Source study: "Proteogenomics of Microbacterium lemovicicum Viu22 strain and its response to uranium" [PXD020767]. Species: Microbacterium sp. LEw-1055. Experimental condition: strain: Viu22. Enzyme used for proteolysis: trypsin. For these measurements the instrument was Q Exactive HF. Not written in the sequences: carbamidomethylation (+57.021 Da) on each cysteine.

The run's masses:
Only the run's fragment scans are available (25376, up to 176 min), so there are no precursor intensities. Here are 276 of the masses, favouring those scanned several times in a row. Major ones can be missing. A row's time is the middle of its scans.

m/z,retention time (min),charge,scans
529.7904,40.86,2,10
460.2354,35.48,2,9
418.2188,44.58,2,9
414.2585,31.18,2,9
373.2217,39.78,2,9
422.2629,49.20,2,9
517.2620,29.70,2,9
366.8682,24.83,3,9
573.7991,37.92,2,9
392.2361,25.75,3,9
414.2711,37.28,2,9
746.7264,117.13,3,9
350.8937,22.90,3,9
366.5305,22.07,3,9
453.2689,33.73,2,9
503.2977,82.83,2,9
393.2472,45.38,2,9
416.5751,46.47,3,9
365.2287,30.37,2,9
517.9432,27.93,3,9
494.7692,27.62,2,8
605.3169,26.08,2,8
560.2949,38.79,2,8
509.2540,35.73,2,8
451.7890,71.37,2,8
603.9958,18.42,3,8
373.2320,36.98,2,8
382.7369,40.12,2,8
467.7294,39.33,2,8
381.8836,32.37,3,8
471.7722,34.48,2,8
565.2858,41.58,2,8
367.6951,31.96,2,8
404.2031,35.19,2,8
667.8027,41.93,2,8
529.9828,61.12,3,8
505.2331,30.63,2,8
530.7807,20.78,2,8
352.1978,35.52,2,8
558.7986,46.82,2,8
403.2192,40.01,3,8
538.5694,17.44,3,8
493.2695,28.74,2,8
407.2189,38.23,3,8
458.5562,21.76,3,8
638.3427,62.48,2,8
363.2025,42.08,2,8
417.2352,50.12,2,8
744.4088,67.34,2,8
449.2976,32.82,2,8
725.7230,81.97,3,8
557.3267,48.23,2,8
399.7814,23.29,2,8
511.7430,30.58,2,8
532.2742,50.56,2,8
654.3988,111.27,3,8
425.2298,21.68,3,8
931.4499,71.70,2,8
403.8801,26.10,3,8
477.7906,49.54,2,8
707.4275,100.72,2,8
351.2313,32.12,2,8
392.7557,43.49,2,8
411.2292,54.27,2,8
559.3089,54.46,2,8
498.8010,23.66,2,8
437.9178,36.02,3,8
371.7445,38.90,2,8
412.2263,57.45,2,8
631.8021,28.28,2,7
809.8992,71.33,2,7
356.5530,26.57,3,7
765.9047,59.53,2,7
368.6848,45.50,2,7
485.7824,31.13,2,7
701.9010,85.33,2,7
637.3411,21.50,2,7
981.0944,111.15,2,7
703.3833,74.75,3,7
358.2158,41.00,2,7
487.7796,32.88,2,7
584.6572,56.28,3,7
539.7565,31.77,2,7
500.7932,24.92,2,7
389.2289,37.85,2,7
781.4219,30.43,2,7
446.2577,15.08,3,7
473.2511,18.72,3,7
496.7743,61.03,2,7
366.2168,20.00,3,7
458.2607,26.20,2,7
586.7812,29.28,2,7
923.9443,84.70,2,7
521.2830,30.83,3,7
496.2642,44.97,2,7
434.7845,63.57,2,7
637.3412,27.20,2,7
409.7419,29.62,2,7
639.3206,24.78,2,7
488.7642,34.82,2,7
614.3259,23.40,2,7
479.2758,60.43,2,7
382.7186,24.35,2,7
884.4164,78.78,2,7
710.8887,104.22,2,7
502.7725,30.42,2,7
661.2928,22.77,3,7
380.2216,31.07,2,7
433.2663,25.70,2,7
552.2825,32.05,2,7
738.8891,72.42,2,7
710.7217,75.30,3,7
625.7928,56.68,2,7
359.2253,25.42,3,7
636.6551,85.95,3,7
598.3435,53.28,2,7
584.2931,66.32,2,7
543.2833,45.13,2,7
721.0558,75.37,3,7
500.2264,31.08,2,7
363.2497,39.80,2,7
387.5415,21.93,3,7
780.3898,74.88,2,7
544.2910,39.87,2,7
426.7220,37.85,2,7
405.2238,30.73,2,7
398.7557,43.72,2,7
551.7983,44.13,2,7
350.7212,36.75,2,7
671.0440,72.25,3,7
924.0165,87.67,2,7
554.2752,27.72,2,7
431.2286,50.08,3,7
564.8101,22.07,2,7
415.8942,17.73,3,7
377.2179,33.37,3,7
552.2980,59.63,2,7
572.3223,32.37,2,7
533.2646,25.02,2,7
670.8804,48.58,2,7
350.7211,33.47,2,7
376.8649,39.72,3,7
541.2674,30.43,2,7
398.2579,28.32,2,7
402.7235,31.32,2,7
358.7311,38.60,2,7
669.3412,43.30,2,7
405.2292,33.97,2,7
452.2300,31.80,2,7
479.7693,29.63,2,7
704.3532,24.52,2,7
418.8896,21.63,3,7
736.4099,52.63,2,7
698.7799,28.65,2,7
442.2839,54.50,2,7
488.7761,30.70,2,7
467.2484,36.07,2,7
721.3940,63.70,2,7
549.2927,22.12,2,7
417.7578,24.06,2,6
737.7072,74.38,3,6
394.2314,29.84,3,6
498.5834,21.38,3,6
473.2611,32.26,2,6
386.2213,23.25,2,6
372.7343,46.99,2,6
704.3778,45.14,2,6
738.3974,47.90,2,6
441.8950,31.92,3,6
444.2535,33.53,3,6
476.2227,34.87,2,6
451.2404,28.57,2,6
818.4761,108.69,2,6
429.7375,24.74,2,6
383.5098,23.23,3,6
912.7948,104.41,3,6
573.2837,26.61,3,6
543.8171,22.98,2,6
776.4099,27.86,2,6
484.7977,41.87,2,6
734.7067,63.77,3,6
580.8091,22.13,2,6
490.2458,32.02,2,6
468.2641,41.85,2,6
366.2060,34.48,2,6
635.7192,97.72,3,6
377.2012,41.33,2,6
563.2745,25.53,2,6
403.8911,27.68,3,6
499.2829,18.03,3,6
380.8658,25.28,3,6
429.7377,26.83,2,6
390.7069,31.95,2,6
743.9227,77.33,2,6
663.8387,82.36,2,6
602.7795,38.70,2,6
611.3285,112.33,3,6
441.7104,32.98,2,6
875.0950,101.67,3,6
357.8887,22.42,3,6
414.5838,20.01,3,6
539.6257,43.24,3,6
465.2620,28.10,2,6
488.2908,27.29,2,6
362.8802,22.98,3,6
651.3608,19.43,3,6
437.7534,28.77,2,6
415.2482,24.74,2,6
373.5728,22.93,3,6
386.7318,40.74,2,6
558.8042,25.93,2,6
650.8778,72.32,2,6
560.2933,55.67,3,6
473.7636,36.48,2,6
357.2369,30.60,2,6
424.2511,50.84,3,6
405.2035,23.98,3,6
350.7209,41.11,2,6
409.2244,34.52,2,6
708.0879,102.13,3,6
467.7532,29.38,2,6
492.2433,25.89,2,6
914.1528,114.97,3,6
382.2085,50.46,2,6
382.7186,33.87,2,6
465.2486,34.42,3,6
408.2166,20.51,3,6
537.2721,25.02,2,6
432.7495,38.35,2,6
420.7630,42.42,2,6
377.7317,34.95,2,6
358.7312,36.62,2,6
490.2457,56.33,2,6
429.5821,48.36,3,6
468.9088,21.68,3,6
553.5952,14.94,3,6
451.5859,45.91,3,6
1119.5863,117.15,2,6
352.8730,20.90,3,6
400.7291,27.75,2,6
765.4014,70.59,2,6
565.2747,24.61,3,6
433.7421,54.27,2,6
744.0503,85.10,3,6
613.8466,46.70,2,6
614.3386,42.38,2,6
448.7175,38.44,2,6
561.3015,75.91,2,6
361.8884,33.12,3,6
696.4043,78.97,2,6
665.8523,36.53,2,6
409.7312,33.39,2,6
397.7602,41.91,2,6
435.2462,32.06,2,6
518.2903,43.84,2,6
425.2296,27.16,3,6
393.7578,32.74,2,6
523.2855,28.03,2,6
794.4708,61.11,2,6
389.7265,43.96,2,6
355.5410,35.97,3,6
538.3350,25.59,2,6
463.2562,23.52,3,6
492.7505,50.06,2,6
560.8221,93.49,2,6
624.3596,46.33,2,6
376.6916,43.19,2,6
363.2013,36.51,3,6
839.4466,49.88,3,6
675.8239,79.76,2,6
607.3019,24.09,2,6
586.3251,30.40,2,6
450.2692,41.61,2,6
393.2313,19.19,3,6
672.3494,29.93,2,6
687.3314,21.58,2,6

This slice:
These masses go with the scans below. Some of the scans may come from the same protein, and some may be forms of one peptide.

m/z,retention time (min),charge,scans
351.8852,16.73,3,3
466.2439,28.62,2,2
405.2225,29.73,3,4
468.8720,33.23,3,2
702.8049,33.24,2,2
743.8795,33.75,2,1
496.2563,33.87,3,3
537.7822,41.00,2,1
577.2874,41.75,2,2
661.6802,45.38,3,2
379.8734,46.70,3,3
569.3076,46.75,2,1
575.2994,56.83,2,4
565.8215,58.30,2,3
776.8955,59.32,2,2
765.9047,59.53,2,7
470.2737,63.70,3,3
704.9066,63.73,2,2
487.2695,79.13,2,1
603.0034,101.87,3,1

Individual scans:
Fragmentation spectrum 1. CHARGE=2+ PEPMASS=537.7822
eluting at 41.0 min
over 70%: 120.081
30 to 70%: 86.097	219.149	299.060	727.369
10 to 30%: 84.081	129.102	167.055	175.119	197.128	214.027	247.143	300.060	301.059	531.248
Explained peaks: y1 +R at 175.119; y5 at 531.248; y7 +PV at 727.369; b2 +FV at 247.143; a2 at 219.149; int. PV at 197.128; immonium F at 120.081
Interpretation: FVTPVSPGDR - high
From: Phenylacetic acid degradation bifunctional protein PaaZ (DC432_05875, A0A2T7WPR6, Microbacterium testaceum)

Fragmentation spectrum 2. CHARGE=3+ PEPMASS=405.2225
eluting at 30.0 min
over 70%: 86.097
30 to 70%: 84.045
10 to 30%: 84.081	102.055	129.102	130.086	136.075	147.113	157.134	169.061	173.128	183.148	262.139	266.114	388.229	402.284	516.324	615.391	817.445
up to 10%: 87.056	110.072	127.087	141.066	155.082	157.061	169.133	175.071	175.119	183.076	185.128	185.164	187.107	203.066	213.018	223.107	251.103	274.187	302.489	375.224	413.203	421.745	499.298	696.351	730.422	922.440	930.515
Explained peaks: y1 +K at 147.113; y3 +VR at 402.284; y4 +N at 516.324; y5 +V at 615.391; y6 +D at 730.422; y7 +S at 817.445; y1-H2O at 129.102; y1-NH3 at 130.086; y4-NH3 at 499.298; b2-H2O at 169.061; b3-H2O at 266.114; a1 at 102.055; int. GP-CO at 127.087; int. GP at 155.082; int. SD-CO at 175.071; int. SD at 203.066; int. PLSD at 413.203; immonium E-H2O at 84.045; immonium K-NH3 at 84.081; immonium L/I at 86.097; immonium N at 87.056
Interpretation: EGPLSDVNVRK - very high

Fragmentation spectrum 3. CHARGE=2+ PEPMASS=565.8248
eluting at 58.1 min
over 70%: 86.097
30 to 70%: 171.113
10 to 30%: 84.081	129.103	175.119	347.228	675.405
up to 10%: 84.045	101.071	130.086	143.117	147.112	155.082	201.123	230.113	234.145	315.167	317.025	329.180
Explained peaks: y1 +K at 147.112; y2 +S at 234.145; y3 +L at 347.228; y6 +TQV at 675.405; b2 +LG at 171.113; y1-H2O at 129.103; y1-NH3 at 130.086; a2 at 143.117; int. VT at 201.123; int. TQ at 230.113; int. VTQ at 329.180; immonium Q-NH3 at 84.045; immonium K-NH3 at 84.081; immonium L/I at 86.097; immonium Q at 101.071
Interpretation: LGADVTQVLSK - very high

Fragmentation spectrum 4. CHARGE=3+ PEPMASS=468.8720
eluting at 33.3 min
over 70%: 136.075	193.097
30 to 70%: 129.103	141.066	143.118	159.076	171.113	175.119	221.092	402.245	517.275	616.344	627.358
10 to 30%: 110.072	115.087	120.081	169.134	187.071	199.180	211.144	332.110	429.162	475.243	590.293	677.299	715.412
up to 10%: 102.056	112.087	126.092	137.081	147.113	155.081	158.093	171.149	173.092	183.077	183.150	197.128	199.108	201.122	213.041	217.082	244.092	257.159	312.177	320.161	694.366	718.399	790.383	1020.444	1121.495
Explained peaks: y1 +R at 175.119; y2 +H at 312.177; y3 +Y at 475.243; y5 +SD at 677.299; y6 +I at 790.383; y8 +DD at 1020.444; y9 +T at 1121.495; b2 +AD at 187.071; y1-NH3 at 158.093; a2 at 159.076; int. TDD at 332.110; int. DPTD at 429.162; immonium H at 110.072; immonium R-NH3 at 112.087; immonium Y at 136.075
Interpretation: ADPTDDISDYHR - very high

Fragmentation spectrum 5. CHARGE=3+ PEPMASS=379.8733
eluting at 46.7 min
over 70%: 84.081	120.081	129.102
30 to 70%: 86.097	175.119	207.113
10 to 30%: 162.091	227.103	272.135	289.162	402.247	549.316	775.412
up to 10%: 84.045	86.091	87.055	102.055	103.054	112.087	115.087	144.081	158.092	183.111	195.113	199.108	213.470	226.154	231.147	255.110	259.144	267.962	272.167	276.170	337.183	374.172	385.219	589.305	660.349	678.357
Explained peaks: y1 +R at 175.119; y2 +N at 289.162; y3 +L at 402.247; y4 +F at 549.316; y5 +E at 678.357; y6 +P at 775.412; y6³⁺ at 259.144; b5 at 589.305; y1-NH3 at 158.092; y2-NH3 at 272.135; y3-NH3 at 385.219; y5-H2O at 660.349; a2 at 207.113; int. PE-CO at 199.108; int. KP at 226.154; int. PE at 227.103; int. FK at 276.170; int. PEF at 374.172; immonium E-H2O at 84.045; immonium K-NH3 at 84.081; immonium L/I at 86.097; immonium N at 87.055; immonium E at 102.055; immonium R-NH3 at 112.087; immonium F at 120.081
Interpretation: SFKPEFLNR - very high

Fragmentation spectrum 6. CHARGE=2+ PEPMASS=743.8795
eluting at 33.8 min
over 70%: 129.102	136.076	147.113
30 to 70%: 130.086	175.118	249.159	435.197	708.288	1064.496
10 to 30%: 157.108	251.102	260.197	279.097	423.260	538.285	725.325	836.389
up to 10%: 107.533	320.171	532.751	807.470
Explained peaks: y1 +K at 147.113; y2 +I at 260.197; y3 +Y at 423.260; y4 +D at 538.285; b2 +RY at 320.171; b3 +D at 435.197; b6 +TGD at 708.288; b7 +K at 836.389; b9 +LD at 1064.496; b9²⁺ at 532.751; y1-H2O at 129.102; y1-NH3 at 130.086; int. YD-CO at 251.102; int. YD at 279.097; immonium Y at 136.076
Interpretation: RYDTGDKLDYIK - very high

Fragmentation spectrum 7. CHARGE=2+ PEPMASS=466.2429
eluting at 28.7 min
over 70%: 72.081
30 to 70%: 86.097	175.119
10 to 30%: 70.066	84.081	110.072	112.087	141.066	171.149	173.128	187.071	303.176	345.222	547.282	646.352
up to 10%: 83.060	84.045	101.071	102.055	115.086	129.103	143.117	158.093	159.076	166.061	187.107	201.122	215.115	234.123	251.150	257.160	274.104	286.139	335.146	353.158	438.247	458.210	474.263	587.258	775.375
Explained peaks: y1 +R at 175.119; y3 +AV at 345.222; y5 +SD at 547.282; y6 +V at 646.352; b2 +AD at 187.071; b3 +V at 286.139; y1-NH3 at 158.093; y2-NH3 at 257.160; a2 at 159.076; int. VS at 187.107; int. SDA at 274.104; immonium V at 72.081; immonium R-NH3 at 112.087
Interpretation: ADVVSDAVR - high

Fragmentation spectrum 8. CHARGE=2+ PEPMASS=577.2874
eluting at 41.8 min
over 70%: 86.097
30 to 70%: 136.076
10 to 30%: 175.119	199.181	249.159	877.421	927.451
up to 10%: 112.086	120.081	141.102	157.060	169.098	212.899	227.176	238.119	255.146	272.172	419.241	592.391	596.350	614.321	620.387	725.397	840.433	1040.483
Explained peaks: y1 +R at 175.119; y3 +IM at 419.241; y8 at 877.421; y9 +Y at 1040.483; a2 at 249.159; immonium L/I at 86.097; immonium R-NH3 at 112.086; immonium Y at 136.076
Interpretation: IYGGTNEIMR - high
From: Acyl-CoA dehydrogenase family protein (PWF71_02580, A0AAJ6APV2, Microbacterium maritypicum)

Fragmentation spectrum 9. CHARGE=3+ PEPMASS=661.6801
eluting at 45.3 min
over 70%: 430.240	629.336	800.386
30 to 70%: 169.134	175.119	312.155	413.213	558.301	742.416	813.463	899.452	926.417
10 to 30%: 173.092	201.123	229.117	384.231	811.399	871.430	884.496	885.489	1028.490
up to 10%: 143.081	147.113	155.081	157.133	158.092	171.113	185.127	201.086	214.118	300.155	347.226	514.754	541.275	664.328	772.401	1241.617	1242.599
Explained peaks: y1 +R at 175.119; y4 +PSA at 430.240; y5 +Q at 558.301; y6 +A at 629.336; y7 +L at 742.416; y8 +A at 813.463; y9 +A at 884.496; b8 at 800.386; b9 +V at 899.452; b10 +E at 1028.490; b10²⁺ at 514.754; b13 +AAA at 1241.617; y1-NH3 at 158.092; y4-NH3 at 413.213; y5-NH3 at 541.275; int. AA at 143.081; int. TA-H2O at 155.081; int. AL-CO at 157.133; int. TA at 173.092; int. AL at 185.127; int. AE at 201.086; int. EV-CO at 201.123; int. AAA at 214.118; int. EV at 229.117; int. AEV at 300.155
Interpretation: ASSRPTAEVEAAALAQPSAR - very high

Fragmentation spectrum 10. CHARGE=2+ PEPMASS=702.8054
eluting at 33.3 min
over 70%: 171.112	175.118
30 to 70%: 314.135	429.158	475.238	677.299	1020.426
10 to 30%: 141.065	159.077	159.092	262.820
Same neutral mass as scan 4, at another charge and at about the same time. Recurring here: that scan's y1, y3, y5 and y8.
Explained peaks: y1 +R at 175.118; y3 +YH at 475.238; y5 +SD at 677.299; y8 +DDI at 1020.426; a2 at 159.077; int. DPT at 314.135
Interpretation: ADPTDDISDYHR - high

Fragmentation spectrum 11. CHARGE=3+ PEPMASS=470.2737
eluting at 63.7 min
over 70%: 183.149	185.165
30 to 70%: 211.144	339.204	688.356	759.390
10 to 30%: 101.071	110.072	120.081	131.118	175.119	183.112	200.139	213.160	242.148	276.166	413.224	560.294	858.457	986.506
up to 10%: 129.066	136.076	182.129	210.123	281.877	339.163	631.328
Explained peaks: y1 +R at 175.119; y2 +T at 276.166; y3 +H at 413.224; y4 +F at 560.294; y5 +A at 631.328; y6 +G at 688.356; y7 +A at 759.390; y8 +V at 858.457; y9 +Q at 986.506; b2 +VI at 213.160; a2 at 185.165; int. AG at 129.066; int. IP-CO at 183.149; int. IP at 211.144; int. LQ at 242.148; int. PLQ at 339.204; immonium Q at 101.071; immonium H at 110.072; immonium F at 120.081
Interpretation: VIPLQVAGAFHTR - very high
From: [acyl-carrier-protein] S-malonyltransferase (RSA3_13270, A0A147F5C5, Microbacterium testaceum)

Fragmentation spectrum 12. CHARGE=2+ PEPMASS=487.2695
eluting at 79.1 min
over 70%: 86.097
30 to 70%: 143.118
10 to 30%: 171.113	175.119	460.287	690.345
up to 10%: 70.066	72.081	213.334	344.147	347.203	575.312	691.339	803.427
Explained peaks: y1 +R at 175.119; y3 +TA at 347.203; y4 +L at 460.287; y5 +D at 575.312; y6 +D at 690.345; y7 +L at 803.427; b2 +GL at 171.113; a2 at 143.118; int. LDD at 344.147; immonium L/I at 86.097
Interpretation: GLLDDLTAR - very high

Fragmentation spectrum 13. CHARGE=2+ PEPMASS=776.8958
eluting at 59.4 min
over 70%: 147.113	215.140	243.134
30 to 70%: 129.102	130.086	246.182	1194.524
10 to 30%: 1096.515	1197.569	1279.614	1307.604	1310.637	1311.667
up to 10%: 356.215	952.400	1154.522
Explained peaks: y1 +K at 147.113; y2 +V at 246.182; y11 at 1096.515; y12 +T at 1197.569; y13 +L at 1310.637; b2 +LE at 243.134; b3 +L at 356.215; b12 at 1194.524; b13 +I at 1307.604; y1-H2O at 129.102; y1-NH3 at 130.086; a2 at 215.140; a13 at 1279.614
Interpretation: LELTGDEATGANIVK + a sodium ion in place of a proton (+21.982 Da) (site open) - low

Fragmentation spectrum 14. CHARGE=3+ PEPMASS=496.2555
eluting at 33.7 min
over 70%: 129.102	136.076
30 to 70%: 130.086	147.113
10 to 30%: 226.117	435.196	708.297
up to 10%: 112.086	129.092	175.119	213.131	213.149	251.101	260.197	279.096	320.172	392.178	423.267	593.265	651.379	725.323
The same neutral mass as scan 6, at another charge and at about the same time. The peaks in common include scan 6's b2, b3, b6, y1, y2 and y3.
Explained peaks: y1 +K at 147.113; y2 +I at 260.197; y3 +Y at 423.267; y5 +LD at 651.379; b2 +RY at 320.172; b3 +D at 435.196; b5 +TG at 593.265; b6 +D at 708.297; y1-H2O at 129.102; y1-NH3 at 130.086; int. YD-CO at 251.101; int. YD at 279.096; immonium R-NH3 at 112.086; immonium Y at 136.076
Interpretation: RYDTGDKLDYIK - very high

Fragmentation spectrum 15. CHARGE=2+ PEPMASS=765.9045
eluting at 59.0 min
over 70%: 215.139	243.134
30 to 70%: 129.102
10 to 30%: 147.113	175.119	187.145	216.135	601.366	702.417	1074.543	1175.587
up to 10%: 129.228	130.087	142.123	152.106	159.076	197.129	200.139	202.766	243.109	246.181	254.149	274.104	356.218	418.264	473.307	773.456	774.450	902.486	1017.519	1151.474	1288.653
Explained peaks: y1 +K at 147.113; y2 +V at 246.181; y4 +NI at 473.307; y6 +GA at 601.366; y7 +T at 702.417; y8 +A at 773.456; y9 +E at 902.486; y10 +D at 1017.519; y11 +G at 1074.543; y12 +T at 1175.587; b2 +LE at 243.134; b3 +L at 356.218; y1-H2O at 129.102; y1-NH3 at 130.087; a2 at 215.139; int. TG at 159.076; int. GAN at 243.109; int. TGD at 274.104
Interpretation: LELTGDEATGANIVK - very high

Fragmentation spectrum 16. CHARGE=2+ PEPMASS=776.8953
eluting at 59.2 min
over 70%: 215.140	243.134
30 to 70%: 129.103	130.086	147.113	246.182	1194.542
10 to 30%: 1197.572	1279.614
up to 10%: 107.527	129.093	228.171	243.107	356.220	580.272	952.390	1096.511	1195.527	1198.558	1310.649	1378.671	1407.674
Explained peaks: y1 +K at 147.113; y2 +V at 246.182; y11 at 1096.511; y12 +T at 1197.572; y13 +L at 1310.649; b2 +LE at 243.134; b3 +L at 356.220; b12 at 1194.542; y1-H2O at 129.103; y1-NH3 at 130.086; y2-H2O at 228.171; a2 at 215.140; int. GAN at 243.107
Interpretation: LELTGDEATGANIVK and a sodium ion in place of a proton (+21.982 Da), position not fixed by the fragments - low

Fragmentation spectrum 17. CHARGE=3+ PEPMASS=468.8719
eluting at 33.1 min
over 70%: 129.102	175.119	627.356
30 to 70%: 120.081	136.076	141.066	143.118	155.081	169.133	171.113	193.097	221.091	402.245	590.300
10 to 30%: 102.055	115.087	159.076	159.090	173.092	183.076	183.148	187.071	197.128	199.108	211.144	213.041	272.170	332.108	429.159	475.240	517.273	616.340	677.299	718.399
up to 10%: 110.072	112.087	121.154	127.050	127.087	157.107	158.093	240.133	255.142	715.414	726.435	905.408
Same precursor as scan 4 and at about the same time. Shared peaks include scan 4's b2, y1, y3 and y5.
Explained peaks: y1 +R at 175.119; y3 +YH at 475.240; y5 +SD at 677.299; y7 +DI at 905.408; b2 +AD at 187.071; y1-H2O at 157.107; y1-NH3 at 158.093; a2 at 159.076; immonium H at 110.072; immonium R-NH3 at 112.087; immonium Y at 136.076
Interpretation: ADPTDDISDYHR - high

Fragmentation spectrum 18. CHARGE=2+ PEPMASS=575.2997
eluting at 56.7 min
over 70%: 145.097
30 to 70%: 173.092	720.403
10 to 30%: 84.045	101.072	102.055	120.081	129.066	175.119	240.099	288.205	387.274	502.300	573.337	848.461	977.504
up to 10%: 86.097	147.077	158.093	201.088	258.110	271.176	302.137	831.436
Explained peaks: y1 +R at 175.119; y2 +I at 288.205; y3 +V at 387.274; y4 +D at 502.300; y5 +A at 573.337; y6 +F at 720.403; y7 +Q at 848.461; y8 +E at 977.504; b2 +TA at 173.092; b3 +E at 302.137; y1-NH3 at 158.093; y2-NH3 at 271.176; y7-NH3 at 831.436; a2 at 145.097; int. AE at 201.088; int. EQ-H2O at 240.099; int. EQ at 258.110; immonium E-H2O at 84.045; immonium L/I at 86.097; immonium Q at 101.072; immonium E at 102.055; immonium F at 120.081
Interpretation: TAEQFADVIR - very high

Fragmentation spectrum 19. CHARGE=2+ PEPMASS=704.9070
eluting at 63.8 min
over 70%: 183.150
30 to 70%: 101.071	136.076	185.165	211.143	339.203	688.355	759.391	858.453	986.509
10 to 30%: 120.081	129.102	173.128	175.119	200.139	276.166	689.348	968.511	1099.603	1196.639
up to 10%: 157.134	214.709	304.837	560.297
The same neutral mass as scan 11, at another charge and at about the same time. Shared peaks include that scan's y1, y2, y4, y6, y7, y8 and y9.
Explained peaks: y1 +R at 175.119; y2 +T at 276.166; y4 +FH at 560.297; y6 +GA at 688.355; y7 +A at 759.391; y8 +V at 858.453; y9 +Q at 986.509; y10 +L at 1099.603; y11 +P at 1196.639; y9-H2O at 968.511; a2 at 185.165; int. IP-CO at 183.150; int. IP at 211.143; int. PLQ at 339.203; immonium Q at 101.071; immonium F at 120.081
Interpretation: VIPLQVAGAFHTR - very high
From: [acyl-carrier-protein] S-malonyltransferase (RSA3_13270, A0A147F5C5, Microbacterium testaceum)

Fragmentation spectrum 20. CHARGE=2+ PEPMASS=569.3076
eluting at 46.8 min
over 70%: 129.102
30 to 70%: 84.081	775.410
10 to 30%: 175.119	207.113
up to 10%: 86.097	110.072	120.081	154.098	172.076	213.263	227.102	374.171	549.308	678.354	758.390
The same neutral mass as scan 5, at another charge and at about the same time. Recurring here: scan 5's y1, y4, y5 and y6.
Explained peaks: y1 +R at 175.119; y4 +FLN at 549.308; y5 +E at 678.354; y6 +P at 775.410; y6-NH3 at 758.390; a2 at 207.113; int. PEF at 374.171; immonium K-NH3 at 84.081; immonium L/I at 86.097; immonium F at 120.081
Interpretation: SFKPEFLNR - very high

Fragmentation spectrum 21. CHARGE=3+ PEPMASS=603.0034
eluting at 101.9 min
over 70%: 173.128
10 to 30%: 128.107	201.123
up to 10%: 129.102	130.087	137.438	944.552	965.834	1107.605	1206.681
Explained peaks: y9 at 944.552; y10 +Y at 1107.605; y11 +V at 1206.681; b2 +SI at 201.123; y1-H2O at 129.102; y1-NH3 at 130.087; a2 at 173.128
Interpretation: SIAESIVYTALRGVEAK - high

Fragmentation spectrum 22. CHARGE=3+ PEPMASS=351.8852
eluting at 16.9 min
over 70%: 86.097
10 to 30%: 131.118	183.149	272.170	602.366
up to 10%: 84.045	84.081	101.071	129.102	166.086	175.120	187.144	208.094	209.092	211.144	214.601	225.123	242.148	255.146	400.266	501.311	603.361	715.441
Explained peaks: y1 +R at 175.120; y2 +P at 272.170; y3 +K at 400.266; y4 +T at 501.311; y5 +T at 602.366; y6 +L at 715.441; b2 +IQ at 242.148; y2-NH3 at 255.146; b2-NH3 at 225.123; int. PL-CO at 183.149; int. PL at 211.144; immonium Q-NH3 at 84.045; immonium K-NH3 at 84.081; immonium L/I at 86.097; immonium Q at 101.071
Interpretation: IQPLTTKPR - very high

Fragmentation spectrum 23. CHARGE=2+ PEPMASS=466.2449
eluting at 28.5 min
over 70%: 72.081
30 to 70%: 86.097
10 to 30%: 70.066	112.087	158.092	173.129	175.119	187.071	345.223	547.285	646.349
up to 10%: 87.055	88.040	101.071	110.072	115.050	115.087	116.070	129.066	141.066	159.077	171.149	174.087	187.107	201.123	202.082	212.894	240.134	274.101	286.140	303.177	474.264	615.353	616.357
Same precursor as scan 7 and at about the same time. Recurring here: that scan's b2, b3, y1, y3, y5 and y6.
Explained peaks: y1 +R at 175.119; y3 +AV at 345.223; y5 +SD at 547.285; y6 +V at 646.349; b2 +AD at 187.071; b3 +V at 286.140; y1-NH3 at 158.092; a2 at 159.077; int. VS at 187.107; int. SDA at 274.101; immonium V at 72.081; immonium D at 88.040; immonium R-NH3 at 112.087
Interpretation: ADVVSDAVR - very high

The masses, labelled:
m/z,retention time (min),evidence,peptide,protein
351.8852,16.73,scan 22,IQPLTTKPR,-
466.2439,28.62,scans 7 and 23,ADVVSDAVR,-
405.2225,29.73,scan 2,EGPLSDVNVRK,-
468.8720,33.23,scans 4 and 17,ADPTDDISDYHR,-
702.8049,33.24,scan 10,ADPTDDISDYHR,-
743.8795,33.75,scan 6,RYDTGDKLDYIK,-
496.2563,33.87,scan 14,RYDTGDKLDYIK,-
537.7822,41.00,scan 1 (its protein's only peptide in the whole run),FVTPVSPGDR,Phenylacetic acid degradation bifunctional protein PaaZ (A0A2T7WPR6) (rests on one peptide)
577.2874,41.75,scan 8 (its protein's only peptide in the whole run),IYGGTNEIMR,Acyl-CoA dehydrogenase family protein (A0AAJ6APV2) (rests on one peptide)
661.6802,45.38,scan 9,ASSRPTAEVEAAALAQPSAR,-
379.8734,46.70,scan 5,SFKPEFLNR,-
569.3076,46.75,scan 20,SFKPEFLNR,-
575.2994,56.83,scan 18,TAEQFADVIR,-
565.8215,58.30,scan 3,LGADVTQVLSK,-
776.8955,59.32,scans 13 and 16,LELTGDEATGANIVK with a sodium ion in place of a proton (+21.982 Da); the site is not settled (only a guess),-
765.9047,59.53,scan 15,LELTGDEATGANIVK,-
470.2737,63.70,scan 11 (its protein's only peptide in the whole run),VIPLQVAGAFHTR,[acyl-carrier-protein] S-malonyltransferase (A0A147F5C5) (rests on one peptide)
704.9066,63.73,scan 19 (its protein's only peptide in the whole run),VIPLQVAGAFHTR,[acyl-carrier-protein] S-malonyltransferase (A0A147F5C5) (rests on one peptide)
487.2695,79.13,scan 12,GLLDDLTAR,-
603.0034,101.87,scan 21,SIAESIVYTALRGVEAK,-